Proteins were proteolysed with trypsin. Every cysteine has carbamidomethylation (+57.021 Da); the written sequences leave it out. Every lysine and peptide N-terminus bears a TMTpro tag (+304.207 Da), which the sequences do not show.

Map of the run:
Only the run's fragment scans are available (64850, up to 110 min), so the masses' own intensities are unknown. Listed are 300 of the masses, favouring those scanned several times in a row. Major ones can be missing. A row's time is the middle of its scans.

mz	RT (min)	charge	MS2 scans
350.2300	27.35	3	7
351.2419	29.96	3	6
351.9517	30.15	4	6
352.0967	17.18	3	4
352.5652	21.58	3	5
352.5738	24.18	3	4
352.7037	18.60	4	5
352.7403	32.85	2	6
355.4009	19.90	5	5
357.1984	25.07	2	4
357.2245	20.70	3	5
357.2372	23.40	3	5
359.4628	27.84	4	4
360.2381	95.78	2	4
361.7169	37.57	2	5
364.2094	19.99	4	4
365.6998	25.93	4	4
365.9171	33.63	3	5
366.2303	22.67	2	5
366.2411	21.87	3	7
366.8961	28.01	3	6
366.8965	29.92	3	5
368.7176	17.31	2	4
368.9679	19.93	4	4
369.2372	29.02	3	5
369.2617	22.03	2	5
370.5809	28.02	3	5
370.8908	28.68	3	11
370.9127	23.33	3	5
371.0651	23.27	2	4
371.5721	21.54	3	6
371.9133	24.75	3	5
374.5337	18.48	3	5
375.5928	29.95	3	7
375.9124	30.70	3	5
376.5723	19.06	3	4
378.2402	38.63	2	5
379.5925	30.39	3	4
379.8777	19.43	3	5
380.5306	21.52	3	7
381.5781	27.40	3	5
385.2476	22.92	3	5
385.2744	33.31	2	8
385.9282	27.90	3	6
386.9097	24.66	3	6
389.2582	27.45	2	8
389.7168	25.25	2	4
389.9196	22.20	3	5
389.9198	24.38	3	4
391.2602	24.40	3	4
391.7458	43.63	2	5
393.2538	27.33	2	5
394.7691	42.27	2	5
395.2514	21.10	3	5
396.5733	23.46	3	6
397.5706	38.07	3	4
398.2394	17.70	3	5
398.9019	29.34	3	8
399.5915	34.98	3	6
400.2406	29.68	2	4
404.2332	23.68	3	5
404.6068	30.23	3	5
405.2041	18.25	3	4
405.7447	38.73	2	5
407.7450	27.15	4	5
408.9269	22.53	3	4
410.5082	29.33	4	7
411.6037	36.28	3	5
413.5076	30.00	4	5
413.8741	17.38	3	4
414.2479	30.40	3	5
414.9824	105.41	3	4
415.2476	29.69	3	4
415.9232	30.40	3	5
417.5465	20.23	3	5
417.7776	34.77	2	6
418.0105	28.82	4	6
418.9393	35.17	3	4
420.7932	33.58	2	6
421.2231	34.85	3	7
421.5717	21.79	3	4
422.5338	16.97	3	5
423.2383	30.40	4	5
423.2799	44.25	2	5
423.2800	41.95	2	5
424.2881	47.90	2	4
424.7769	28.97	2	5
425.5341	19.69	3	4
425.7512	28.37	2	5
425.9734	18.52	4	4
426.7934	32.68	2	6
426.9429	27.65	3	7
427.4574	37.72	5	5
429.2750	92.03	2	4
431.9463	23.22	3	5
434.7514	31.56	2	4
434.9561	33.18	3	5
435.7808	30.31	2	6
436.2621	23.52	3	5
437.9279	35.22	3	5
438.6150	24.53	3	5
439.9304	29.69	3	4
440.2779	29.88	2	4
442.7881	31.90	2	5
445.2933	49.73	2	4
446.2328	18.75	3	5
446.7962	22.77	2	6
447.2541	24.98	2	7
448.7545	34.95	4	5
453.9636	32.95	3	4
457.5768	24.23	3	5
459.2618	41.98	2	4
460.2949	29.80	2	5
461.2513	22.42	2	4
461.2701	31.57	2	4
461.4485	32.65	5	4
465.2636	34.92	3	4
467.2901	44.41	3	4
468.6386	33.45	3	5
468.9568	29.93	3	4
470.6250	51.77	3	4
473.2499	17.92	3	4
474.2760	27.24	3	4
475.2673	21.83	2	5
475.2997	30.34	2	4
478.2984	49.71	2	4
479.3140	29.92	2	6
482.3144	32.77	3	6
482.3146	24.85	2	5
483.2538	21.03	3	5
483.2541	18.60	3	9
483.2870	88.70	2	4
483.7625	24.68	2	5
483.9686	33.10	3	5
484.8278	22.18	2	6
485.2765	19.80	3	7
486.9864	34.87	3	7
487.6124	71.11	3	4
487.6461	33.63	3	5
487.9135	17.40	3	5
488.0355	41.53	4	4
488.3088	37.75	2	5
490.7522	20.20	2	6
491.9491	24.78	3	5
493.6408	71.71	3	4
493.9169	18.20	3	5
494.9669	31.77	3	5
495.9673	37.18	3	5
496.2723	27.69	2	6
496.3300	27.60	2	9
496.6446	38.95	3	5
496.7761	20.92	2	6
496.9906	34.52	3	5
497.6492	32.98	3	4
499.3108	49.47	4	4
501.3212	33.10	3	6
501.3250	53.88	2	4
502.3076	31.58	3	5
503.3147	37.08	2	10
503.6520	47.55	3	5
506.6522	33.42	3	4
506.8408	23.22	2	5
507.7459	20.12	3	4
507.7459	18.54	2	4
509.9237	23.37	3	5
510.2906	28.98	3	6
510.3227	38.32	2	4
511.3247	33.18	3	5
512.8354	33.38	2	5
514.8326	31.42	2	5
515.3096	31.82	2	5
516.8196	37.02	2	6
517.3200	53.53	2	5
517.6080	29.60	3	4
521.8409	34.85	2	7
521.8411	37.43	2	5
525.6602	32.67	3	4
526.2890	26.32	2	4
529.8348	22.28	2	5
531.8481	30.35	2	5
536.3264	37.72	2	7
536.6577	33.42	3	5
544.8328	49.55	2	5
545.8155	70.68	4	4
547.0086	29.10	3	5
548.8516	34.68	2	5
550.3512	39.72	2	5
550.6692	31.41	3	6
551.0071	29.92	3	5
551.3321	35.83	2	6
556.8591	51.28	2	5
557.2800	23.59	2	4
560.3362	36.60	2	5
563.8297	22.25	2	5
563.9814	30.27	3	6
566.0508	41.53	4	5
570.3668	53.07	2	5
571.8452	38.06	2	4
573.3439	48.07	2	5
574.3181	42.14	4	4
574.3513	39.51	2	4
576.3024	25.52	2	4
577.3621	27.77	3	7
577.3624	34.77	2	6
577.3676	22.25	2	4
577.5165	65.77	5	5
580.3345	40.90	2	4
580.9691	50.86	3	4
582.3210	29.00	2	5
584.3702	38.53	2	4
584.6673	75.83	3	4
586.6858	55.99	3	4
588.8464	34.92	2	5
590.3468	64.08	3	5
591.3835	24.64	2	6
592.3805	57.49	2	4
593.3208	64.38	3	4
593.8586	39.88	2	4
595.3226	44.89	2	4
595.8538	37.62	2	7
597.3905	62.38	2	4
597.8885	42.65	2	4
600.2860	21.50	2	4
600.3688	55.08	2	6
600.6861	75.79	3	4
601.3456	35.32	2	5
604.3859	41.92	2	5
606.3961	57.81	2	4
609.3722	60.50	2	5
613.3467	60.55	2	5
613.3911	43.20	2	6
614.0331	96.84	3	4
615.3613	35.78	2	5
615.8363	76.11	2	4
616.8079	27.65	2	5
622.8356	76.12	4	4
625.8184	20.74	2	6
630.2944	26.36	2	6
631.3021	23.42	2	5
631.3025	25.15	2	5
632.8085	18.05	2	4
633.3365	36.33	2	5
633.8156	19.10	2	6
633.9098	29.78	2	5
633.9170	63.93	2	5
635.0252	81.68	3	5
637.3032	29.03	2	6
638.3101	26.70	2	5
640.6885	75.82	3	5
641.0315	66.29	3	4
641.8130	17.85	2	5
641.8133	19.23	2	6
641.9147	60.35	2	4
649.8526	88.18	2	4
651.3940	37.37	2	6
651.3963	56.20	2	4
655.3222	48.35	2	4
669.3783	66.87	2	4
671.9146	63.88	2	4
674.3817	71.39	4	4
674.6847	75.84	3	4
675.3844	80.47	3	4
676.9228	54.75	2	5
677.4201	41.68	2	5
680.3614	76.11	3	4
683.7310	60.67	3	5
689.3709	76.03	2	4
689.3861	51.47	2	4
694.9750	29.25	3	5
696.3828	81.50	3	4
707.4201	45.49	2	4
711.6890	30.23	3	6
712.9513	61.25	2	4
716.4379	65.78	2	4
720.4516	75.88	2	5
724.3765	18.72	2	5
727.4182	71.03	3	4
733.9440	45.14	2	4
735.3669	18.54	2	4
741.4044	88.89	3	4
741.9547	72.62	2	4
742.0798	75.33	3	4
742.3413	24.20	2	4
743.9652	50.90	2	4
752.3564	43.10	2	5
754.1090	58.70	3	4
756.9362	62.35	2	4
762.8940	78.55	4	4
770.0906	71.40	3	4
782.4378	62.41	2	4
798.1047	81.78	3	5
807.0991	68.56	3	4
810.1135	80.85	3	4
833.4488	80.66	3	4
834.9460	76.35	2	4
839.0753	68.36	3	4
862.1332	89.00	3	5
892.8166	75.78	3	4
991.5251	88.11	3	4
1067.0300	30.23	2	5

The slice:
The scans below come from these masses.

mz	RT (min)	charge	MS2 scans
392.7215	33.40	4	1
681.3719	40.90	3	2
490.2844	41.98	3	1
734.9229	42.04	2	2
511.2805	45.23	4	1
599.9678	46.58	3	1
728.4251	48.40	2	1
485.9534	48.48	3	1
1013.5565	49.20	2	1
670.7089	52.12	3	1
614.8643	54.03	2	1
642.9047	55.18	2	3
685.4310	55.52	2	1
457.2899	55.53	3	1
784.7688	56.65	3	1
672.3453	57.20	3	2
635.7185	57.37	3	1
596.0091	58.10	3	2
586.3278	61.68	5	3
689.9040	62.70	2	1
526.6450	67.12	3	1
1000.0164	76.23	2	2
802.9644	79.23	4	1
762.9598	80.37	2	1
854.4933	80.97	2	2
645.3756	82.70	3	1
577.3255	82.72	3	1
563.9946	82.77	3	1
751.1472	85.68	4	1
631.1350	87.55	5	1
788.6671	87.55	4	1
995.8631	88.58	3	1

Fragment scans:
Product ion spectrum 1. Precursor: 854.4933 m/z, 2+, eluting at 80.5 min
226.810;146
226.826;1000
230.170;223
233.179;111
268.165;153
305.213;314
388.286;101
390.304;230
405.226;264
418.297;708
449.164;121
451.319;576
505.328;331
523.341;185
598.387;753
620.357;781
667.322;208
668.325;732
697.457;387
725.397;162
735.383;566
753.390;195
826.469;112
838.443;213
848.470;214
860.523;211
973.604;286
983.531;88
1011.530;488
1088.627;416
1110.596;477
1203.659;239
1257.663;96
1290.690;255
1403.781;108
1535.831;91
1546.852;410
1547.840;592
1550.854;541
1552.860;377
Peptide matches:
1. ISDDLYVFK (99%)
Assigned peaks:
226.810;146 [?]
226.826;1000 [?]
230.170;223 [?]
233.179;111 [?]
268.165;153 [?]
305.213;314 [cleaved tag]
388.286;101 [?]
390.304;230 [a1]
405.226;264 [?]
418.297;708 [b1]
449.164;121 [?]
451.319;576 [y1]
505.328;331 [b2]
523.341;185 [?]
598.387;753 [y2]
620.357;781 [b3]
667.322;208 [?]
668.325;732 [?]
697.457;387 [y3]
725.397;162 [?]
735.383;566 [b4]
753.390;195 [?]
826.469;112 [?]
838.443;213 [?]
848.470;214 [b5]
860.523;211 [y4]
973.604;286 [y5]
983.531;88 [a6]
1011.530;488 [b6]
1088.627;416 [y6]
1110.596;477 [b7]
1203.659;239 [y7]
1257.663;96 [b8]
1290.690;255 [y8]
1403.781;108 [?]
1535.831;91 [?]
1546.852;410 [?]
1547.840;592 [?]
1550.854;541 [?]
1552.860;377 [?]

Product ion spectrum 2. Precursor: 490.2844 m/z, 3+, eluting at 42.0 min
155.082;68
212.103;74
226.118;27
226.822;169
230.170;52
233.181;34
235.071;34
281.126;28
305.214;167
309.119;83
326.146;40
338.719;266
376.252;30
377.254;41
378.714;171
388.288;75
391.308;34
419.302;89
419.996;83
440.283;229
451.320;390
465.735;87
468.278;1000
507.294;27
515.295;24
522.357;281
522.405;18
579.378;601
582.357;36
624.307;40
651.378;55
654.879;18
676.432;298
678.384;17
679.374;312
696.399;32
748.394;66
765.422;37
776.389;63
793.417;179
Peptide matches:
1. YPNNPGAK (99%)
Assigned peaks:
155.082;68 [PG internal]
212.103;74 [PN internal]
226.118;27 [PGA internal]
226.822;169 [?]
230.170;52 [?]
233.181;34 [?]
235.071;34 [?]
281.126;28 [?]
305.214;167 [cleaved tag]
309.119;83 [?]
326.146;40 [PNN internal]
338.719;266 [y4^2]
376.252;30 [?]
377.254;41 [?]
378.714;171 [?]
388.288;75 [?]
391.308;34 [?]
419.302;89 [?]
419.996;83 [?]
440.283;229 [a1]
451.320;390 [y1]
465.735;87 [?]
468.278;1000 [b1]
507.294;27 [?]
515.295;24 [?]
522.357;281 [y2]
522.405;18 [?]
579.378;601 [y3]
582.357;36 [?]
624.307;40 [?]
651.378;55 [a3]
654.879;18 [?]
676.432;298 [y4]
678.384;17 [?]
679.374;312 [b3]
696.399;32 [?]
748.394;66 [?]
765.422;37 [a4]
776.389;63 [b4-NH3]
793.417;179 [b4]

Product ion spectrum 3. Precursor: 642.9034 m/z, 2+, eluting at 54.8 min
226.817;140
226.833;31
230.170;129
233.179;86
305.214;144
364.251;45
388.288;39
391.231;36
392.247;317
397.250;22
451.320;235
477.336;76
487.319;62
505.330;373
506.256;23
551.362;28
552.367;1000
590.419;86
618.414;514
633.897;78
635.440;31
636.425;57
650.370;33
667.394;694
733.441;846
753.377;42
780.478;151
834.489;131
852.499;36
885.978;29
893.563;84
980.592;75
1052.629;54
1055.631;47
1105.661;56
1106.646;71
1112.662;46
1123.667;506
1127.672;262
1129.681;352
Peptide matches: none found

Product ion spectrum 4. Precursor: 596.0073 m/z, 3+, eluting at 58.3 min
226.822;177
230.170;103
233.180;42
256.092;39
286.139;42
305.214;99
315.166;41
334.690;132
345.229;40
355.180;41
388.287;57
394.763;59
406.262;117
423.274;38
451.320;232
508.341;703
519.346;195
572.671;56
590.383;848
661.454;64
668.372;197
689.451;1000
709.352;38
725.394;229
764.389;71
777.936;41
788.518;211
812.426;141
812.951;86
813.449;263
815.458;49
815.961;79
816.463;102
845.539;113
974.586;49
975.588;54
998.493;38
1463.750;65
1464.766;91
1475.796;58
Peptide matches:
1. TLAVVGESGCGK (99%)
Assigned peaks:
226.822;177 [?]
230.170;103 [?]
233.180;42 [?]
256.092;39 [?]
286.139;42 [VGE internal]
305.214;99 [cleaved tag]
315.166;41 [?]
334.690;132 [y3^2]
345.229;40 [?]
355.180;41 [?]
388.287;57 [?]
394.763;59 [?]
406.262;117 [b1]
423.274;38 [?]
451.320;232 [y1]
508.341;703 [y2]
519.346;195 [b2]
572.671;56 [?]
590.383;848 [b3]
661.454;64 [a4]
668.372;197 [y3]
689.451;1000 [b4]
709.352;38 [?]
725.394;229 [y4]
764.389;71 [?]
777.936;41 [?]
788.518;211 [b5]
812.426;141 [y5]
812.951;86 [?]
813.449;263 [?]
815.458;49 [?]
815.961;79 [?]
816.463;102 [?]
845.539;113 [b6]
974.586;49 [b7]
975.588;54 [b7 13C]
998.493;38 [y7]
1463.750;65 [?]
1464.766;91 [?]
1475.796;58 [?]

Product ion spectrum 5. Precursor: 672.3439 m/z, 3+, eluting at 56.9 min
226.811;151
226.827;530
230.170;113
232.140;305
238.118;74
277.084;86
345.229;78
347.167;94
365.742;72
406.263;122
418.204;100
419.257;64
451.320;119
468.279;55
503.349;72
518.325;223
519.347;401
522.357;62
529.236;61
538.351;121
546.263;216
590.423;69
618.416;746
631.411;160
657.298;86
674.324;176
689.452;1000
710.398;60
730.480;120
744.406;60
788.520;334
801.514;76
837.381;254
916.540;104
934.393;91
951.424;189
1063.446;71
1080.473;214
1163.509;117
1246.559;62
Peptide matches:
1. TLVAVM[Oxidation]ENYQQADGR (99%)
Assigned peaks:
226.811;151 [?]
226.827;530 [?]
230.170;113 [?]
232.140;305 [y2]
238.118;74 [?]
277.084;86 [M[Oxidation]E internal]
345.229;78 [?]
347.167;94 [y3]
365.742;72 [?]
406.263;122 [b1]
418.204;100 [y4]
419.257;64 [?]
451.320;119 [?]
468.279;55 [?]
503.349;72 [?]
518.325;223 [?]
519.347;401 [b2]
522.357;62 [?]
529.236;61 [y5-NH3]
538.351;121 [?]
546.263;216 [y5]
590.423;69 [a3]
618.416;746 [b3]
631.411;160 [?]
657.298;86 [y6-NH3]
674.324;176 [y6]
689.452;1000 [b4]
710.398;60 [?]
730.480;120 [?]
744.406;60 [?]
788.520;334 [b5]
801.514;76 [?]
837.381;254 [y7]
916.540;104 [?]
934.393;91 [y8-NH3]
951.424;189 [y8]
1063.446;71 [y9-NH3]
1080.473;214 [y9]
1163.509;117 [y10-CH4SO]
1246.559;62 [?]

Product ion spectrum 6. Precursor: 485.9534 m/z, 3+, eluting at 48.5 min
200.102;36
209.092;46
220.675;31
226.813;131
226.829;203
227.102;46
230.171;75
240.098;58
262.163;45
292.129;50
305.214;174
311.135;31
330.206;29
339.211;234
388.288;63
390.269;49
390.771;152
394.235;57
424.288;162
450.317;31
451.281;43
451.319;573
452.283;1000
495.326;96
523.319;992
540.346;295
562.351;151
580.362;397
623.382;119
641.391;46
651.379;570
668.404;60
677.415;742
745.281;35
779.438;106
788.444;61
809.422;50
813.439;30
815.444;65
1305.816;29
Peptide matches:
1. FAQQPEK (99%)
Assigned peaks:
200.102;36 [AQ internal]
209.092;46 [PE-H2O internal]
220.675;31 [?]
226.813;131 [?]
226.829;203 [?]
227.102;46 [PE internal]
230.171;75 [?]
240.098;58 [?]
262.163;45 [?]
292.129;50 [?]
305.214;174 [cleaved tag]
311.135;31 [?]
330.206;29 [y3-H2O^2]
339.211;234 [y3^2]
388.288;63 [?]
390.269;49 [?]
390.771;152 [?]
394.235;57 [y4-H2O^2]
424.288;162 [a1]
450.317;31 [?]
451.281;43 [?]
451.319;573 [y1]
452.283;1000 [b1]
495.326;96 [a2]
523.319;992 [b2]
540.346;295 [?]
562.351;151 [y2-H2O]
580.362;397 [y2]
623.382;119 [a3]
641.391;46 [?]
651.379;570 [b3]
668.404;60 [?]
677.415;742 [y3]
745.281;35 [?]
779.438;106 [b4]
788.444;61 [y4-NH3]
809.422;50 [?]
813.439;30 [?]
815.444;65 [?]
1305.816;29 [?]

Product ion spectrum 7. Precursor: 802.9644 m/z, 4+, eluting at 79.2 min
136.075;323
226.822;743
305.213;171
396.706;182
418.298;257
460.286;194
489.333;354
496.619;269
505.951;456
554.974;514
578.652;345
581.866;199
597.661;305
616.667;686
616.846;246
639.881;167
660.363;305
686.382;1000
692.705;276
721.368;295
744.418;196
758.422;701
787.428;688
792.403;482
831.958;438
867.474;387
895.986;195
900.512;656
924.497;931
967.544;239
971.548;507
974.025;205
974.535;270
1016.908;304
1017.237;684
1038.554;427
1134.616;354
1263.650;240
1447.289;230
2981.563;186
Peptide matches:
1. IAPLQDLKAEEDDATKLAQAR (60%)
2. something unlisted (40%)
Assigned peaks:
136.075;323 [?]
226.822;743 [?]
305.213;171 [cleaved tag]
396.706;182 [?]
418.298;257 [b1]
460.286;194 [?]
489.333;354 [b2]
496.619;269 [?]
505.951;456 [?]
554.974;514 [?]
578.652;345 [?]
581.866;199 [y8^2]
597.661;305 [?]
616.667;686 [?]
616.846;246 [?]
639.881;167 [?]
660.363;305 [?]
686.382;1000 [?]
692.705;276 [?]
721.368;295 [?]
744.418;196 [?]
758.422;701 [?]
787.428;688 [?]
792.403;482 [?]
831.958;438 [?]
867.474;387 [?]
895.986;195 [?]
900.512;656 [b11-NH3^2]
924.497;931 [?]
967.544;239 [?]
971.548;507 [?]
974.025;205 [?]
974.535;270 [?]
1016.908;304 [?]
1017.237;684 [?]
1038.554;427 [?]
1134.616;354 [?]
1263.650;240 [?]
1447.289;230 [?]
2981.563;186 [?]

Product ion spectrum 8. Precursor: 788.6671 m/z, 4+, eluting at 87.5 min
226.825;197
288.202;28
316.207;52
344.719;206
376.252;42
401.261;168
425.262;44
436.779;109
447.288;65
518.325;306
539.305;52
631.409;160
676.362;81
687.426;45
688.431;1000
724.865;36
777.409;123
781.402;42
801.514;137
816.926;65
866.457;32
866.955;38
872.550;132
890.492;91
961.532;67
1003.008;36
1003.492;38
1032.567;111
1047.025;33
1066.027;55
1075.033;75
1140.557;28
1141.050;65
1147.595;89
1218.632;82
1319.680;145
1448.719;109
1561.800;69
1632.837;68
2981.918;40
Peptide matches:
1. AAAIGIAMGSGTDVALETADAALTHNHLR (99%)
Assigned peaks:
226.825;197 [?]
288.202;28 [y2]
316.207;52 [?]
344.719;206 [?]
376.252;42 [b1]
401.261;168 [?]
425.262;44 [y3]
436.779;109 [?]
447.288;65 [b2]
518.325;306 [b3]
539.305;52 [y4]
631.409;160 [b4]
676.362;81 [y5]
687.426;45 [?]
688.431;1000 [b5]
724.865;36 [y13^2]
777.409;123 [y6]
781.402;42 [y14^2]
801.514;137 [b6]
816.926;65 [y15^2]
866.457;32 [y16^2]
866.955;38 [y16^2 13C]
872.550;132 [b7]
890.492;91 [y7]
961.532;67 [y8]
1003.008;36 [y19^2]
1003.492;38 [?]
1032.567;111 [y9]
1047.025;33 [?]
1066.027;55 [y21-H2O^2]
1075.033;75 [y21^2]
1140.557;28 [y22^2]
1141.050;65 [y22^2 13C]
1147.595;89 [y10]
1218.632;82 [y11]
1319.680;145 [y12]
1448.719;109 [y13]
1561.800;69 [y14]
1632.837;68 [y15]
2981.918;40 [?]

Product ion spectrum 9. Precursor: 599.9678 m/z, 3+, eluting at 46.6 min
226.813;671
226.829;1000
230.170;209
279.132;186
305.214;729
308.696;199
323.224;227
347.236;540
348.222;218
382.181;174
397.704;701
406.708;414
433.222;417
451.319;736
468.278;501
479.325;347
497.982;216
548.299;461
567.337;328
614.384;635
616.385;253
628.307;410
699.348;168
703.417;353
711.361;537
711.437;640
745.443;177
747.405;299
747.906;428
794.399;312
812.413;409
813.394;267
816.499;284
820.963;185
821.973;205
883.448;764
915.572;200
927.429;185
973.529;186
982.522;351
Peptide matches:
1. YCANNCPYK (99%)
Assigned peaks:
226.813;671 [?]
226.829;1000 [?]
230.170;209 [?]
279.132;186 [?]
305.214;729 [cleaved tag]
308.696;199 [?]
323.224;227 [?]
347.236;540 [?]
348.222;218 [?]
382.181;174 [?]
397.704;701 [?]
406.708;414 [?]
433.222;417 [?]
451.319;736 [y1]
468.278;501 [b1]
479.325;347 [?]
497.982;216 [?]
548.299;461 [?]
567.337;328 [?]
614.384;635 [y2]
616.385;253 [?]
628.307;410 [b2]
699.348;168 [b3]
703.417;353 [?]
711.361;537 [?]
711.437;640 [y3]
745.443;177 [?]
747.405;299 [?]
747.906;428 [?]
794.399;312 [?]
812.413;409 [?]
813.394;267 [b4]
816.499;284 [?]
820.963;185 [?]
821.973;205 [?]
883.448;764 [?]
915.572;200 [?]
927.429;185 [b5]
973.529;186 [?]
982.522;351 [?]

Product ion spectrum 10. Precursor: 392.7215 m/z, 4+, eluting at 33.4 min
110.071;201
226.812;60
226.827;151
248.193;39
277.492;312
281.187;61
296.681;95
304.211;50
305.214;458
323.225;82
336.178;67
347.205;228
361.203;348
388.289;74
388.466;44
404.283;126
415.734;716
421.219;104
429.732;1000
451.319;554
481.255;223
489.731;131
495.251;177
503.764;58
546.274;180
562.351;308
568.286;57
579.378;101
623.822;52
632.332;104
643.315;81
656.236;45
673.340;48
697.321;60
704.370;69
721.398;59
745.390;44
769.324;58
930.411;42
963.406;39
Peptide matches:
1. MREHMQK (95%)
Assigned peaks:
110.071;201 [imm H]
226.812;60 [?]
226.827;151 [?]
248.193;39 [?]
277.492;312 [?]
281.187;61 [?]
296.681;95 [b2^2]
304.211;50 [?]
305.214;458 [cleaved tag]
323.225;82 [?]
336.178;67 [?]
347.205;228 [?]
361.203;348 [b3^2]
388.289;74 [?]
388.466;44 [p-NH3^4]
404.283;126 [?]
415.734;716 [?]
421.219;104 [b4-NH3^2]
429.732;1000 [b4^2]
451.319;554 [y1]
481.255;223 [?]
489.731;131 [?]
495.251;177 [b5^2]
503.764;58 [?]
546.274;180 [?]
562.351;308 [y2-NH3]
568.286;57 [?]
579.378;101 [y2]
623.822;52 [?]
632.332;104 [?]
643.315;81 [?]
656.236;45 [?]
673.340;48 [?]
697.321;60 [?]
704.370;69 [b3-NH3]
721.398;59 [b3]
745.390;44 [?]
769.324;58 [?]
930.411;42 [?]
963.406;39 [?]

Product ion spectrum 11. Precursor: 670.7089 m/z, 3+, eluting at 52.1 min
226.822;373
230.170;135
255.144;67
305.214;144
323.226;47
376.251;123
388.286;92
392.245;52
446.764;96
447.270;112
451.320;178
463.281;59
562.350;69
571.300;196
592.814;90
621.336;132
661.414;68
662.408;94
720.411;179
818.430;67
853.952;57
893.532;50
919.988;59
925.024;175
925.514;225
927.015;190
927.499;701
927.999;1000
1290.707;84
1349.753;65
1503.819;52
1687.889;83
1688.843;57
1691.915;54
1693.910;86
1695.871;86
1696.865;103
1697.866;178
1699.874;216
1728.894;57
Peptide matches:
1. AMNVSEAKPMAPR (90%)
Assigned peaks:
226.822;373 [?]
230.170;135 [?]
255.144;67 [y2-NH3]
305.214;144 [cleaved tag]
323.226;47 [?]
376.251;123 [b1]
388.286;92 [?]
392.245;52 [?]
446.764;96 [?]
447.270;112 [?]
451.320;178 [?]
463.281;59 [?]
562.350;69 [?]
571.300;196 [y5]
592.814;90 [?]
621.336;132 [b3]
661.414;68 [?]
662.408;94 [?]
720.411;179 [b4]
818.430;67 [?]
853.952;57 [?]
893.532;50 [?]
919.988;59 [?]
925.024;175 [?]
925.514;225 [?]
927.015;190 [?]
927.499;701 [?]
927.999;1000 [?]
1290.707;84 [y9]
1349.753;65 [?]
1503.819;52 [y11]
1687.889;83 [?]
1688.843;57 [?]
1691.915;54 [?]
1693.910;86 [?]
1695.871;86 [?]
1696.865;103 [?]
1697.866;178 [?]
1699.874;216 [?]
1728.894;57 [?]

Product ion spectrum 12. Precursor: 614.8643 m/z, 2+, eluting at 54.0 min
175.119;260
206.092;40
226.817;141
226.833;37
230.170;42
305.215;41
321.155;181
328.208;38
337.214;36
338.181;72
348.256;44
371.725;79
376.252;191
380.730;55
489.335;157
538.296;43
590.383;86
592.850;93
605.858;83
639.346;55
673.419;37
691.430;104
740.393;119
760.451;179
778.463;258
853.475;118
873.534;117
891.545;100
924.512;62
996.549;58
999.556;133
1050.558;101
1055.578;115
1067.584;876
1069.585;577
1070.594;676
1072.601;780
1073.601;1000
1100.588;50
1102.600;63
Peptide matches:
1. AITTSIYR (99%)
Assigned peaks:
175.119;260 [y1]
206.092;40 [?]
226.817;141 [?]
226.833;37 [?]
230.170;42 [?]
305.215;41 [cleaved tag]
321.155;181 [y2-NH3]
328.208;38 [?]
337.214;36 [?]
338.181;72 [y2]
348.256;44 [a1]
371.725;79 [?]
376.252;191 [b1]
380.730;55 [?]
489.335;157 [b2]
538.296;43 [y4]
590.383;86 [b3]
592.850;93 [?]
605.858;83 [p-H2O^2]
639.346;55 [y5]
673.419;37 [b4-H2O]
691.430;104 [b4]
740.393;119 [y6]
760.451;179 [b5-H2O]
778.463;258 [b5]
853.475;118 [y7]
873.534;117 [b6-H2O]
891.545;100 [b6]
924.512;62 [?]
996.549;58 [?]
999.556;133 [?]
1050.558;101 [?]
1055.578;115 [?]
1067.584;876 [?]
1069.585;577 [?]
1070.594;676 [?]
1072.601;780 [?]
1073.601;1000 [?]
1100.588;50 [?]
1102.600;63 [?]

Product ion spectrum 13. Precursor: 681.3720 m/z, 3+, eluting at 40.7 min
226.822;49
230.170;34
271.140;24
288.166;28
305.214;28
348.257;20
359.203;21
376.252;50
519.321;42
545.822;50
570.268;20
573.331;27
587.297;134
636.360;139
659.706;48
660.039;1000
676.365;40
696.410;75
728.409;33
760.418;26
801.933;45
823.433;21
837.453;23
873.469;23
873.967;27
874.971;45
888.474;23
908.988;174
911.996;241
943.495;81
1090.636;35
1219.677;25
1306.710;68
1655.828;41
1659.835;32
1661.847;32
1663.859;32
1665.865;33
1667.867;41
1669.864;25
Peptide matches:
1. AM[Oxidation]NVSEAKPMAP[Oxidation]R (50%)
2. AM[Oxidation]NVSEAKPM[Oxidation]APR (45%)
Assigned peaks (top candidate):
226.822;49 [?]
230.170;34 [?]
271.140;24 [y2-NH3]
288.166;28 [y2]
305.214;28 [cleaved tag]
348.257;20 [a1]
359.203;21 [y3]
376.252;50 [b1]
519.321;42 [?]
545.822;50 [y7^2]
570.268;20 [y5-NH3]
573.331;27 [b3-CH4SO]
587.297;134 [y5]
636.360;139 [?]
659.706;48 [?]
660.039;1000 [p-CH4SO^3]
676.365;40 [?]
696.410;75 [?]
728.409;33 [b8^2]
760.418;26 [y11^2]
801.933;45 [?]
823.433;21 [b5]
837.453;23 [?]
873.469;23 [?]
873.967;27 [?]
874.971;45 [?]
888.474;23 [b6-CH4SO]
908.988;174 [?]
911.996;241 [?]
943.495;81 [?]
1090.636;35 [y7]
1219.677;25 [y8]
1306.710;68 [y9]
1655.828;41 [?]
1659.835;32 [?]
1661.847;32 [?]
1663.859;32 [?]
1665.865;33 [?]
1667.867;41 [?]
1669.864;25 [?]

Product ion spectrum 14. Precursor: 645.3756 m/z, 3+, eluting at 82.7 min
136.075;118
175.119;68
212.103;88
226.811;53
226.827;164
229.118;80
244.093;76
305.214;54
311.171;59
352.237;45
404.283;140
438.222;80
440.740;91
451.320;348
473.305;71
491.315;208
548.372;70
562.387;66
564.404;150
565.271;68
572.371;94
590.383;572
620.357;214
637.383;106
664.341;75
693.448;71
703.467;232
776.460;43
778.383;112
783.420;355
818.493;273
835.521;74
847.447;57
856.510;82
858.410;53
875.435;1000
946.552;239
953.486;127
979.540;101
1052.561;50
Peptide matches:
1. SLDYPVVYELK (99%)
Assigned peaks:
136.075;118 [imm Y]
175.119;68 [?]
212.103;88 [?]
226.811;53 [?]
226.827;164 [?]
229.118;80 [?]
244.093;76 [?]
305.214;54 [cleaved tag]
311.171;59 [?]
352.237;45 [?]
404.283;140 [?]
438.222;80 [?]
440.740;91 [?]
451.320;348 [y1]
473.305;71 [?]
491.315;208 [?]
548.372;70 [?]
562.387;66 [?]
564.404;150 [y2]
565.271;68 [?]
572.371;94 [?]
590.383;572 [?]
620.357;214 [b3]
637.383;106 [?]
664.341;75 [?]
693.448;71 [y3]
703.467;232 [?]
776.460;43 [?]
778.383;112 [?]
783.420;355 [b4]
818.493;273 [?]
835.521;74 [?]
847.447;57 [?]
856.510;82 [y4]
858.410;53 [?]
875.435;1000 [?]
946.552;239 [?]
953.486;127 [?]
979.540;101 [b6]
1052.561;50 [?]
Another precursor seems to contribute: VSVLDQIPNVNFER [z=3] - 175.119 (y1), 491.315 (b2), 565.271 (y4), 590.383 (b3), 664.341 (y5), 703.467 (b4), 778.383 (y6), 818.493 (b5), 875.435 (y7), 946.552 (b6)

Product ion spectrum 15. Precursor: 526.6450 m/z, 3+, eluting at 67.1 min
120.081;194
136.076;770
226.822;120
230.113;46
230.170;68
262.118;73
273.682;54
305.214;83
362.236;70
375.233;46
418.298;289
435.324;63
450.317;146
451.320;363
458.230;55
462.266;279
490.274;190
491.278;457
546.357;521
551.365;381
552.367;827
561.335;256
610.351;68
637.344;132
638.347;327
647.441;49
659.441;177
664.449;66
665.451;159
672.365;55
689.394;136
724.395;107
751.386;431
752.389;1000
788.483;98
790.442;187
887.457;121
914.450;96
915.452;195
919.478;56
Peptide matches:
1. LQLETQVSSLR (99%)
Assigned peaks:
120.081;194 [?]
136.076;770 [?]
226.822;120 [?]
230.113;46 [?]
230.170;68 [?]
262.118;73 [?]
273.682;54 [?]
305.214;83 [cleaved tag]
362.236;70 [?]
375.233;46 [y3]
418.298;289 [b1]
435.324;63 [?]
450.317;146 [?]
451.320;363 [?]
458.230;55 [?]
462.266;279 [y4]
490.274;190 [?]
491.278;457 [?]
546.357;521 [b2]
551.365;381 [?]
552.367;827 [?]
561.335;256 [y5]
610.351;68 [?]
637.344;132 [?]
638.347;327 [?]
647.441;49 [?]
659.441;177 [b3]
664.449;66 [?]
665.451;159 [?]
672.365;55 [y6-NH3]
689.394;136 [y6]
724.395;107 [?]
751.386;431 [?]
752.389;1000 [?]
788.483;98 [b4]
790.442;187 [y7]
887.457;121 [?]
914.450;96 [?]
915.452;195 [?]
919.478;56 [y8]

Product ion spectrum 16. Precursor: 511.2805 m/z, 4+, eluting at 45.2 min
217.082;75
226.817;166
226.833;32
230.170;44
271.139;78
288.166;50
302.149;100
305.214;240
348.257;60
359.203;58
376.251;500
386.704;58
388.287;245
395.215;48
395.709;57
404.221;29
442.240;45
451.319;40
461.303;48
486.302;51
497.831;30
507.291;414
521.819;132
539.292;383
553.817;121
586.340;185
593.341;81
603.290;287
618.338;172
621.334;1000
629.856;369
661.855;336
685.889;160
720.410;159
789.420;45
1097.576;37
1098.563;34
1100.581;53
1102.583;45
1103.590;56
Relative to scan 11, the neutral mass is about 31.99 Da heavier. Recurring here: that scan's b1 and b3. Shifted by that mass: scan 11's y5 to 603.290.
Peptide matches:
1. AMNVSEAKPM[Oxidation]AP[Oxidation]R (70%)
2. something unlisted (30%)
Assigned peaks:
217.082;75 [SE internal]
226.817;166 [?]
226.833;32 [?]
230.170;44 [?]
271.139;78 [y2-NH3]
288.166;50 [y2]
302.149;100 [y5^2]
305.214;240 [cleaved tag]
348.257;60 [a1]
359.203;58 [y3]
376.251;500 [b1]
386.704;58 [?]
388.287;245 [?]
395.215;48 [?]
395.709;57 [?]
404.221;29 [?]
442.240;45 [y4-CH4SO]
451.319;40 [?]
461.303;48 [?]
486.302;51 [?]
497.831;30 [?]
507.291;414 [b2]
521.819;132 [y7-CH4SO^2]
539.292;383 [y5-CH4SO]
553.817;121 [y7^2]
586.340;185 [y8-CH4SO^2]
593.341;81 [a3]
603.290;287 [y5]
618.338;172 [y8^2]
621.334;1000 [b3]
629.856;369 [y9-CH4SO^2]
661.855;336 [y9^2]
685.889;160 [?]
720.410;159 [?]
789.420;45 [b5-H2O]
1097.576;37 [?]
1098.563;34 [?]
1100.581;53 [?]
1102.583;45 [?]
1103.590;56 [?]

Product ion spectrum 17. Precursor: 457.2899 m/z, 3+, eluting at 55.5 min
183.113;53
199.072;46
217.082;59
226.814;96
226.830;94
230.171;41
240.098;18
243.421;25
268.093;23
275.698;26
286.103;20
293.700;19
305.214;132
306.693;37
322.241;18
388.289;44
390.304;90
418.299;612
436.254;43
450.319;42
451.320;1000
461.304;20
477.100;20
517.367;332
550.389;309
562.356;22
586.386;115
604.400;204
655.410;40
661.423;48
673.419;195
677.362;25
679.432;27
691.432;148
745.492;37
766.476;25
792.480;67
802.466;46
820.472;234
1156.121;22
Peptide matches:
1. LVSSEVK (99%)
Assigned peaks:
183.113;53 [?]
199.072;46 [SE-H2O internal]
217.082;59 [SE internal]
226.814;96 [?]
226.830;94 [?]
230.171;41 [?]
240.098;18 [?]
243.421;25 [?]
268.093;23 [?]
275.698;26 [y2^2]
286.103;20 [?]
293.700;19 [?]
305.214;132 [cleaved tag]
306.693;37 [?]
322.241;18 [?]
388.289;44 [?]
390.304;90 [a1]
418.299;612 [b1]
436.254;43 [?]
450.319;42 [?]
451.320;1000 [y1]
461.304;20 [?]
477.100;20 [?]
517.367;332 [b2]
550.389;309 [y2]
562.356;22 [?]
586.386;115 [b3-H2O]
604.400;204 [b3]
655.410;40 [?]
661.423;48 [y3-H2O]
673.419;195 [b4-H2O]
677.362;25 [?]
679.432;27 [y3]
691.432;148 [b4]
745.492;37 [?]
766.476;25 [?]
792.480;67 [a5]
802.466;46 [b5-H2O]
820.472;234 [b5]
1156.121;22 [?]

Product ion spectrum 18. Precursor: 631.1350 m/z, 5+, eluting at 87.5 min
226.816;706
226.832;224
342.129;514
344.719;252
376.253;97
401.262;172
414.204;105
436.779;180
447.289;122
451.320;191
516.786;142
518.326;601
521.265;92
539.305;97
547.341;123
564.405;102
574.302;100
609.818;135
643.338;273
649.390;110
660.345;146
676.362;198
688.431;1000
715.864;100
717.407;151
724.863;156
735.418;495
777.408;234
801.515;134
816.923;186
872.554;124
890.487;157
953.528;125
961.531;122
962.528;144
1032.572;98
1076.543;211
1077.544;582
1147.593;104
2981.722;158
The same neutral mass as scan 8, in a different charge state and at about the same time. Recurring here: that scan's y5, y6, y7, y8, y9, y10, y13^2 and y15^2.
Peptide matches:
1. AAAIGIAMGSGTDVALETADAALTHNHLR (99%)
Assigned peaks:
226.816;706 [?]
226.832;224 [?]
342.129;514 [?]
344.719;252 [?]
376.253;97 [b1]
401.262;172 [?]
414.204;105 [?]
436.779;180 [?]
447.289;122 [b2]
451.320;191 [?]
516.786;142 [y9^2]
518.326;601 [b3]
521.265;92 [y14^3]
539.305;97 [y4]
547.341;123 [?]
564.405;102 [?]
574.302;100 [y10^2]
609.818;135 [y11^2]
643.338;273 [?]
649.390;110 [?]
660.345;146 [y12^2]
676.362;198 [y5]
688.431;1000 [b5]
715.864;100 [y13-H2O^2]
717.407;151 [?]
724.863;156 [y13^2]
735.418;495 [?]
777.408;234 [y6]
801.515;134 [b6]
816.923;186 [y15^2]
872.554;124 [b7]
890.487;157 [y7]
953.528;125 [?]
961.531;122 [y8]
962.528;144 [y8 13C]
1032.572;98 [y9]
1076.543;211 [?]
1077.544;582 [?]
1147.593;104 [y10]
2981.722;158 [?]

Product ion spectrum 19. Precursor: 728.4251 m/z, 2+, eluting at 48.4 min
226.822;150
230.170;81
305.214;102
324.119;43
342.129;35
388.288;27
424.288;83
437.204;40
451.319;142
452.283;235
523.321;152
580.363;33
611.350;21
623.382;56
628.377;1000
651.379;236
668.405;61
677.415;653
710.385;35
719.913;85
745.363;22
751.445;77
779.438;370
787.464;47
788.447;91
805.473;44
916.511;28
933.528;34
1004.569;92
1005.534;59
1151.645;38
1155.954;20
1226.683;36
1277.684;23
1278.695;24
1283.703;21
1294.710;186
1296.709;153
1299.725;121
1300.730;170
Same neutral mass as scan 6, in a different charge state and at about the same time. Recurring here: scan 6's b1, b2, b3, b4, y1, y2 and y3.
Peptide matches:
1. FAQQPEK (99%)
Assigned peaks:
226.822;150 [?]
230.170;81 [?]
305.214;102 [cleaved tag]
324.119;43 [?]
342.129;35 [?]
388.288;27 [?]
424.288;83 [a1]
437.204;40 [?]
451.319;142 [y1]
452.283;235 [b1]
523.321;152 [b2]
580.363;33 [y2]
611.350;21 [?]
623.382;56 [a3]
628.377;1000 [?]
651.379;236 [b3]
668.405;61 [?]
677.415;653 [y3]
710.385;35 [?]
719.913;85 [p-NH3^2]
745.363;22 [?]
751.445;77 [a4]
779.438;370 [b4]
787.464;47 [y4-H2O]
788.447;91 [y4-NH3]
805.473;44 [y4]
916.511;28 [y5-NH3]
933.528;34 [y5]
1004.569;92 [y6]
1005.534;59 [b6]
1151.645;38 [?]
1155.954;20 [?]
1226.683;36 [?]
1277.684;23 [?]
1278.695;24 [?]
1283.703;21 [?]
1294.710;186 [?]
1296.709;153 [?]
1299.725;121 [?]
1300.730;170 [?]

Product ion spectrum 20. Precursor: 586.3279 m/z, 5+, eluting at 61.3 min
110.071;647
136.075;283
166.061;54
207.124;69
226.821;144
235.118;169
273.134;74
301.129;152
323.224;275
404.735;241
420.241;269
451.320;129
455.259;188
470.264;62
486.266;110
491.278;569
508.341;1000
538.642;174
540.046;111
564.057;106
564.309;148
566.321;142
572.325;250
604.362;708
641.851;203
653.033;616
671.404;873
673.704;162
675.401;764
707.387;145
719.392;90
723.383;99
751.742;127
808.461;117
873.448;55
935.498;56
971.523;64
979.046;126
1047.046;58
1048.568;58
Peptide matches: unidentified

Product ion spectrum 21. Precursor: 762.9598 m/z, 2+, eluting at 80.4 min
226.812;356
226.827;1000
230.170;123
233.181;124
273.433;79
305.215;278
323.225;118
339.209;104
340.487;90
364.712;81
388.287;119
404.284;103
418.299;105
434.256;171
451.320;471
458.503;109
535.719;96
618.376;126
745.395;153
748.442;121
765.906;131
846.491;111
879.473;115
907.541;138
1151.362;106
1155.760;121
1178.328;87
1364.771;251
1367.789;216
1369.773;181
Peptide matches: no reliable match

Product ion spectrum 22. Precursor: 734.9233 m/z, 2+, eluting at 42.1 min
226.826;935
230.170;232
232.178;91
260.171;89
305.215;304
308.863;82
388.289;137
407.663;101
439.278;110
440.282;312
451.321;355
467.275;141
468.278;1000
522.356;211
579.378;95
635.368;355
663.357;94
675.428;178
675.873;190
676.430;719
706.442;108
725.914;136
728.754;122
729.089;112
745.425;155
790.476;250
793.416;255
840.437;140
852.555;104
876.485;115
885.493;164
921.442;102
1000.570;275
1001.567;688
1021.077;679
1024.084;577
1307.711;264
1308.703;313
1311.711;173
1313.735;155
The same neutral mass as scan 2, at another charge and at about the same time. Shared peaks include that scan's b1, b4, y1, y2, y3 and y4.
Peptide matches:
1. YPNNPGAK (99%)
Assigned peaks:
226.826;935 [?]
230.170;232 [?]
232.178;91 [?]
260.171;89 [?]
305.215;304 [cleaved tag]
308.863;82 [?]
388.289;137 [?]
407.663;101 [?]
439.278;110 [?]
440.282;312 [a1]
451.321;355 [y1]
467.275;141 [?]
468.278;1000 [b1]
522.356;211 [y2]
579.378;95 [y3]
635.368;355 [?]
663.357;94 [?]
675.428;178 [?]
675.873;190 [?]
676.430;719 [y4]
706.442;108 [?]
725.914;136 [p-H2O^2]
728.754;122 [?]
729.089;112 [?]
745.425;155 [?]
790.476;250 [y5]
793.416;255 [b4]
840.437;140 [?]
852.555;104 [?]
876.485;115 [?]
885.493;164 [?]
921.442;102 [?]
1000.570;275 [?]
1001.567;688 [y7]
1021.077;679 [?]
1024.084;577 [?]
1307.711;264 [?]
1308.703;313 [?]
1311.711;173 [?]
1313.735;155 [?]

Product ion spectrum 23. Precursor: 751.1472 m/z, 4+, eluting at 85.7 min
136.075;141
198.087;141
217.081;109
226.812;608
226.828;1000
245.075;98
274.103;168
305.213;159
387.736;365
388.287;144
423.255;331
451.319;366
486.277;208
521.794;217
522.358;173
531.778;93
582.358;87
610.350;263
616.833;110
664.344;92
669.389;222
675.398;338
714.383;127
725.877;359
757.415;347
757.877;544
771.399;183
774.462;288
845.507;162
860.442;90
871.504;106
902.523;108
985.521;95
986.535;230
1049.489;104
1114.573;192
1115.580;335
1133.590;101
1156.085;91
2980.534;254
Peptide matches:
1. ELAGVAGCAVAIAPPEMYIDM[Oxidation]AK (90%)
Assigned peaks:
136.075;141 [imm Y]
198.087;141 [?]
217.081;109 [?]
226.812;608 [?]
226.828;1000 [?]
245.075;98 [?]
274.103;168 [?]
305.213;159 [cleaved tag]
387.736;365 [?]
388.287;144 [?]
423.255;331 [?]
451.319;366 [y1]
486.277;208 [?]
521.794;217 [?]
522.358;173 [y2]
531.778;93 [?]
582.358;87 [?]
610.350;263 [?]
616.833;110 [?]
664.344;92 [?]
669.389;222 [y3]
675.398;338 [b4]
714.383;127 [?]
725.877;359 [y10-CH4SO^2]
757.415;347 [?]
757.877;544 [y10^2]
771.399;183 [?]
774.462;288 [b5]
845.507;162 [b6]
860.442;90 [?]
871.504;106 [?]
902.523;108 [b7]
985.521;95 [?]
986.535;230 [?]
1049.489;104 [?]
1114.573;192 [?]
1115.580;335 [b9-H2O]
1133.590;101 [b9]
1156.085;91 [?]
2980.534;254 [?]

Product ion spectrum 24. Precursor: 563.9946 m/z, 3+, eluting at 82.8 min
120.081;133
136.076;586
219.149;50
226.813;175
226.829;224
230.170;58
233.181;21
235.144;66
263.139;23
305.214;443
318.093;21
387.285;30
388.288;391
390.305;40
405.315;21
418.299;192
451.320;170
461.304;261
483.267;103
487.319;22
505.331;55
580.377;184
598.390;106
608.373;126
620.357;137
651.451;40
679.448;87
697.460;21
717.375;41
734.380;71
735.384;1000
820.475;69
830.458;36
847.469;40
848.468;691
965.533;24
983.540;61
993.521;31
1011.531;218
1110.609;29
Peptide matches: no reliable match

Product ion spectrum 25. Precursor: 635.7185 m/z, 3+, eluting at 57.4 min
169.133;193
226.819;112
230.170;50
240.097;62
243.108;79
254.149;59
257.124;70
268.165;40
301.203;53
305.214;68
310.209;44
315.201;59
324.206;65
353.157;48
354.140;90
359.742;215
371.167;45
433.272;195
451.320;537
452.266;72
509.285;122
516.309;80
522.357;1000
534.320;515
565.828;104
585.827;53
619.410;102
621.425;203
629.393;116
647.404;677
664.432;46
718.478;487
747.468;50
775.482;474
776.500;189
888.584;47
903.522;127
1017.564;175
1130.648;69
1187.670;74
Peptide matches:
1. QTIQQNLGPVAK (99%)
Assigned peaks:
169.133;193 [?]
226.819;112 [?]
230.170;50 [?]
240.097;62 [?]
243.108;79 [QN internal]
254.149;59 [GPV internal]
257.124;70 [QQ internal]
268.165;40 [LGP internal]
301.203;53 [?]
305.214;68 [cleaved tag]
310.209;44 [?]
315.201;59 [?]
324.206;65 [?]
353.157;48 [?]
354.140;90 [?]
359.742;215 [y4^2]
371.167;45 [QQN internal]
433.272;195 [b1]
451.320;537 [y1]
452.266;72 [?]
509.285;122 [?]
516.309;80 [b2-H2O]
522.357;1000 [y2]
534.320;515 [b2]
565.828;104 [?]
585.827;53 [?]
619.410;102 [a3]
621.425;203 [y3]
629.393;116 [b3-H2O]
647.404;677 [b3]
664.432;46 [?]
718.478;487 [y4]
747.468;50 [?]
775.482;474 [?]
776.500;189 [?]
888.584;47 [y6]
903.522;127 [b5]
1017.564;175 [b6]
1130.648;69 [b7]
1187.670;74 [b8]

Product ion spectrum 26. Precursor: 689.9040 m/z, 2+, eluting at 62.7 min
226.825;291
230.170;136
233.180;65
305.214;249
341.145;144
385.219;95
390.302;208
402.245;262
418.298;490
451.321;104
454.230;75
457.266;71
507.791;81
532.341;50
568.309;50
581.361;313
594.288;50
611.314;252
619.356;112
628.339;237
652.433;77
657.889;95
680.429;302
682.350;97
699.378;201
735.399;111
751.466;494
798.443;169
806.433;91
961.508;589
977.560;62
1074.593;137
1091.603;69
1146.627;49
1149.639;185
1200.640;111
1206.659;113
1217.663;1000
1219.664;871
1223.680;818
Peptide matches:
1. IYVAPENLR (99%)
Assigned peaks:
226.825;291 [?]
230.170;136 [?]
233.180;65 [?]
305.214;249 [cleaved tag]
341.145;144 [PEN internal]
385.219;95 [y3-NH3]
390.302;208 [a1]
402.245;262 [y3]
418.298;490 [b1]
451.321;104 [?]
454.230;75 [PENL internal]
457.266;71 [?]
507.791;81 [?]
532.341;50 [?]
568.309;50 [?]
581.361;313 [b2]
594.288;50 [?]
611.314;252 [y5-NH3]
619.356;112 [?]
628.339;237 [y5]
652.433;77 [a3]
657.889;95 [?]
680.429;302 [b3]
682.350;97 [y6-NH3]
699.378;201 [y6]
735.399;111 [?]
751.466;494 [b4]
798.443;169 [y7]
806.433;91 [?]
961.508;589 [y8]
977.560;62 [b6]
1074.593;137 [?]
1091.603;69 [b7]
1146.627;49 [?]
1149.639;185 [?]
1200.640;111 [?]
1206.659;113 [?]
1217.663;1000 [?]
1219.664;871 [?]
1223.680;818 [?]

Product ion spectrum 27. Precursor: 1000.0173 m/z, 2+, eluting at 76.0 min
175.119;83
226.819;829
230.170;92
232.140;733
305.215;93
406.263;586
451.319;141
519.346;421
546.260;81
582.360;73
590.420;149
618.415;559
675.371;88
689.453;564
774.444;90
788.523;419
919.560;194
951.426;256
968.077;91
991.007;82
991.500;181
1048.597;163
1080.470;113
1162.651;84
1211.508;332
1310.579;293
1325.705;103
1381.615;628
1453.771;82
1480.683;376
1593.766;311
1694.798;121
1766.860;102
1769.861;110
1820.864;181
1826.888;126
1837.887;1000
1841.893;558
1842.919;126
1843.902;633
Against scan 5, this peptide measures about 15.99 Da lighter. Recurring here: that scan's b2, b3, b4, b5, y2, y5, y8 and y9.
Peptide matches:
1. TLVAVMENYQQADGR (99%)
Assigned peaks:
175.119;83 [y1]
226.819;829 [?]
230.170;92 [?]
232.140;733 [y2]
305.215;93 [cleaved tag]
406.263;586 [b1]
451.319;141 [?]
519.346;421 [b2]
546.260;81 [y5]
582.360;73 [?]
590.420;149 [a3]
618.415;559 [b3]
675.371;88 [?]
689.453;564 [b4]
774.444;90 [?]
788.523;419 [b5]
919.560;194 [b6]
951.426;256 [y8]
968.077;91 [?]
991.007;82 [p-H2O^2]
991.500;181 [p-NH3^2]
1048.597;163 [b7]
1080.470;113 [y9]
1162.651;84 [b8]
1211.508;332 [y10]
1310.579;293 [y11]
1325.705;103 [b9]
1381.615;628 [y12]
1453.771;82 [b10]
1480.683;376 [y13]
1593.766;311 [y14]
1694.798;121 [?]
1766.860;102 [?]
1769.861;110 [?]
1820.864;181 [?]
1826.888;126 [?]
1837.887;1000 [?]
1841.893;558 [?]
1842.919;126 [?]
1843.902;633 [?]

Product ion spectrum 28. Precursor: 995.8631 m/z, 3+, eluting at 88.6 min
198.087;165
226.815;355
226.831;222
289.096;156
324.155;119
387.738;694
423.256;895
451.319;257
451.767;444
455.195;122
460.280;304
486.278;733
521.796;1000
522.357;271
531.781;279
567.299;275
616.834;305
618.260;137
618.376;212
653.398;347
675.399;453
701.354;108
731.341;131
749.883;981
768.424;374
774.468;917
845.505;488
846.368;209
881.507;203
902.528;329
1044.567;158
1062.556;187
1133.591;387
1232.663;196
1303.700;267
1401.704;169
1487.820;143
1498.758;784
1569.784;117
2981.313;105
Compared with scan 23, this peptide measures about 15.99 Da lighter. Recurring here: that scan's b4, b5, b6, b7, b9, y1 and y2. Shifted by that mass, divided by the ion's charge: scan 23's y3 to 653.398, y10^2 to 749.883.
Peptide matches:
1. ELAGVAGCAVAIAPPEMYIDMAK (99%)
Assigned peaks:
198.087;165 [?]
226.815;355 [?]
226.831;222 [?]
289.096;156 [AGC internal]
324.155;119 [PPE internal]
387.738;694 [?]
423.256;895 [?]
451.319;257 [y1]
451.767;444 [?]
455.195;122 [PPEM internal]
460.280;304 [?]
486.278;733 [?]
521.796;1000 [?]
522.357;271 [y2]
531.781;279 [?]
567.299;275 [?]
616.834;305 [?]
618.260;137 [PPEMY internal]
618.376;212 [b3]
653.398;347 [y3]
675.399;453 [b4]
701.354;108 [y9^2]
731.341;131 [PPEMYI internal]
749.883;981 [y10^2]
768.424;374 [y4]
774.468;917 [b5]
845.505;488 [b6]
846.368;209 [?]
881.507;203 [y5]
902.528;329 [b7]
1044.567;158 [y6]
1062.556;187 [b8]
1133.591;387 [b9]
1232.663;196 [b10]
1303.700;267 [b11]
1401.704;169 [y9]
1487.820;143 [b13]
1498.758;784 [y10]
1569.784;117 [y11]
2981.313;105 [?]

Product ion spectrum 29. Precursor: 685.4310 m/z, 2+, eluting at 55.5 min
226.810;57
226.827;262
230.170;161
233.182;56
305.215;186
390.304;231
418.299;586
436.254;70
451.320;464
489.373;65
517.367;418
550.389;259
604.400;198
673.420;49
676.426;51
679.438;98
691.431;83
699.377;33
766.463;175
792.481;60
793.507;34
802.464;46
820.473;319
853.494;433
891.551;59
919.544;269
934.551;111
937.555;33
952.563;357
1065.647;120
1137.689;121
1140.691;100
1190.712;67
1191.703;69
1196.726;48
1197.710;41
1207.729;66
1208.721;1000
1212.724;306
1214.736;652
Same neutral mass as scan 17, at another charge and at about the same time. The peaks in common include that scan's b1, b2, b3, b4, b5, y1, y2 and y3.
Peptide matches:
1. LVSSEVK (99%)
Assigned peaks:
226.810;57 [?]
226.827;262 [?]
230.170;161 [?]
233.182;56 [?]
305.215;186 [cleaved tag]
390.304;231 [a1]
418.299;586 [b1]
436.254;70 [?]
451.320;464 [y1]
489.373;65 [a2]
517.367;418 [b2]
550.389;259 [y2]
604.400;198 [b3]
673.420;49 [b4-H2O]
676.426;51 [p-H2O^2]
679.438;98 [y3]
691.431;83 [b4]
699.377;33 [?]
766.463;175 [y4]
792.481;60 [a5]
793.507;34 [?]
802.464;46 [b5-H2O]
820.473;319 [b5]
853.494;433 [y5]
891.551;59 [a6]
919.544;269 [b6]
934.551;111 [y6-H2O]
937.555;33 [?]
952.563;357 [y6]
1065.647;120 [?]
1137.689;121 [?]
1140.691;100 [?]
1190.712;67 [?]
1191.703;69 [?]
1196.726;48 [?]
1197.710;41 [?]
1207.729;66 [?]
1208.721;1000 [?]
1212.724;306 [?]
1214.736;652 [?]

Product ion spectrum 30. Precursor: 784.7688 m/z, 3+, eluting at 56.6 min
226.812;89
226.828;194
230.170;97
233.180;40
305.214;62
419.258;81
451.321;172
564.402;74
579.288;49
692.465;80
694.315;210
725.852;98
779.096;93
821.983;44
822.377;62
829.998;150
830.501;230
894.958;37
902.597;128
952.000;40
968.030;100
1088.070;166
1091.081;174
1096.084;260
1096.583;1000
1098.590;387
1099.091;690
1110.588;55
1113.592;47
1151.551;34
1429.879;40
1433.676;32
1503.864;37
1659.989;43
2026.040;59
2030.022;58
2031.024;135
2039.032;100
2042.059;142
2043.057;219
Peptide matches:
1. NCDQTGGLSGRPLQLK (99%)
Assigned peaks:
226.812;89 [?]
226.828;194 [?]
230.170;97 [?]
233.180;40 [?]
305.214;62 [cleaved tag]
419.258;81 [b1]
451.321;172 [y1]
564.402;74 [y2]
579.288;49 [b2]
692.465;80 [y3]
694.315;210 [b3]
725.852;98 [b11^2]
779.096;93 [p-NH3^3]
821.983;44 [?]
822.377;62 [b4]
829.998;150 [y13^2]
830.501;230 [y13^2 13C]
894.958;37 [b14^2]
902.597;128 [y5]
952.000;40 [?]
968.030;100 [?]
1088.070;166 [?]
1091.081;174 [?]
1096.084;260 [?]
1096.583;1000 [?]
1098.590;387 [?]
1099.091;690 [?]
1110.588;55 [?]
1113.592;47 [?]
1151.551;34 [?]
1429.879;40 [y11]
1433.676;32 [b11-NH3]
1503.864;37 [?]
1659.989;43 [?]
2026.040;59 [?]
2030.022;58 [?]
2031.024;135 [?]
2039.032;100 [?]
2042.059;142 [?]
2043.057;219 [?]

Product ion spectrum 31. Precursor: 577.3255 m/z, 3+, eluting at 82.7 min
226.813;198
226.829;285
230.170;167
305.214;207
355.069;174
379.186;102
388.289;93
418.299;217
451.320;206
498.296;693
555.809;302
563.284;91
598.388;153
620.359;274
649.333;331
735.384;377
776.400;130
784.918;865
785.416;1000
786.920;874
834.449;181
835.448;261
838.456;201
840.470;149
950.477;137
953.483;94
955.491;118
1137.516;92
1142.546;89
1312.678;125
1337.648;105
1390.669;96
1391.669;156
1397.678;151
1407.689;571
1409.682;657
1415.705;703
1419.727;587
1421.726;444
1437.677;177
Peptide matches: none found

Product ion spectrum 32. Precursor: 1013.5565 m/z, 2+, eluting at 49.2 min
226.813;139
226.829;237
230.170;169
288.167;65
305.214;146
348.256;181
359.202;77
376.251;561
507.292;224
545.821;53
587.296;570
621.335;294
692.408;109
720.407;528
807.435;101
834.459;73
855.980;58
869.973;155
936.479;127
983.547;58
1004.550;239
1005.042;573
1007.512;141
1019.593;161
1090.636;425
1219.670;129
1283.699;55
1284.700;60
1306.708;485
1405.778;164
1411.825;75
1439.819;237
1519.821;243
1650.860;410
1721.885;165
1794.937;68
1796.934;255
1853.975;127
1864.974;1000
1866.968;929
Compared with scan 11, the neutral mass is about 15.99 Da heavier. Shared peaks include scan 11's b1, b3 and b4. Moved by the same mass: that scan's y5 to 587.296, y9 to 1306.708, y11 to 1519.821.
Peptide matches:
1. AMNVSEAKPMAP[Oxidation]R (65%)
2. AMNVSEAKPM[Oxidation]APR (35%)
Assigned peaks (top candidate):
226.813;139 [?]
226.829;237 [?]
230.170;169 [?]
288.167;65 [y2]
305.214;146 [cleaved tag]
348.256;181 [a1]
359.202;77 [y3]
376.251;561 [b1]
507.292;224 [b2]
545.821;53 [y7^2]
587.296;570 [y5]
621.335;294 [b3]
692.408;109 [a4]
720.407;528 [b4]
807.435;101 [b5]
834.459;73 [b10^2]
855.980;58 [?]
869.973;155 [b11^2]
936.479;127 [b6]
983.547;58 [?]
1004.550;239 [p-H2O^2]
1005.042;573 [p-NH3^2]
1007.512;141 [b7]
1019.593;161 [y6]
1090.636;425 [y7]
1219.670;129 [y8]
1283.699;55 [?]
1284.700;60 [?]
1306.708;485 [y9]
1405.778;164 [y10]
1411.825;75 [a8]
1439.819;237 [b8]
1519.821;243 [y11]
1650.860;410 [y12]
1721.885;165 [?]
1794.937;68 [?]
1796.934;255 [?]
1853.975;127 [?]
1864.974;1000 [?]
1866.968;929 [?]

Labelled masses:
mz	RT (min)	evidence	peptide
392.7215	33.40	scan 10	MREHMQK
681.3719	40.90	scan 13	AM[Oxidation]NVSEAKPMAP[Oxidation]R (site uncertain)
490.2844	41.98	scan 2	YPNNPGAK
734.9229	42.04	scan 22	YPNNPGAK
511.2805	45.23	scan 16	AMNVSEAKPM[Oxidation]AP[Oxidation]R (uncertain)
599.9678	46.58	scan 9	YCANNCPYK
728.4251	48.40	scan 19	FAQQPEK
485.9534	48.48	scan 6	FAQQPEK
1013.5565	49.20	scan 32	AMNVSEAKPMAP[Oxidation]R (site uncertain)
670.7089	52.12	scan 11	AMNVSEAKPMAPR
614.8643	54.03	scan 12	AITTSIYR
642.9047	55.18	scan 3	unknown
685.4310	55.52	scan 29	LVSSEVK
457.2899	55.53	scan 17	LVSSEVK
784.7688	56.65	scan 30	NCDQTGGLSGRPLQLK
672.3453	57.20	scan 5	TLVAVM[Oxidation]ENYQQADGR
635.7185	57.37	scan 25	QTIQQNLGPVAK
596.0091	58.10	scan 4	TLAVVGESGCGK
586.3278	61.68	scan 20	unknown
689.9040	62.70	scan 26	IYVAPENLR
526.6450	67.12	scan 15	LQLETQVSSLR
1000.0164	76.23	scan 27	TLVAVMENYQQADGR
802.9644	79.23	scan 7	IAPLQDLKAEEDDATKLAQAR (uncertain)
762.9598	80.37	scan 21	unknown
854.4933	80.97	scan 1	ISDDLYVFK
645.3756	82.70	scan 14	SLDYPVVYELK
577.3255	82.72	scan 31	unknown
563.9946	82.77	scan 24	unknown
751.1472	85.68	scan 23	ELAGVAGCAVAIAPPEMYIDM[Oxidation]AK
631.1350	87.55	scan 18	AAAIGIAMGSGTDVALETADAALTHNHLR
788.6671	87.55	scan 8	AAAIGIAMGSGTDVALETADAALTHNHLR
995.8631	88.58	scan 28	ELAGVAGCAVAIAPPEMYIDMAK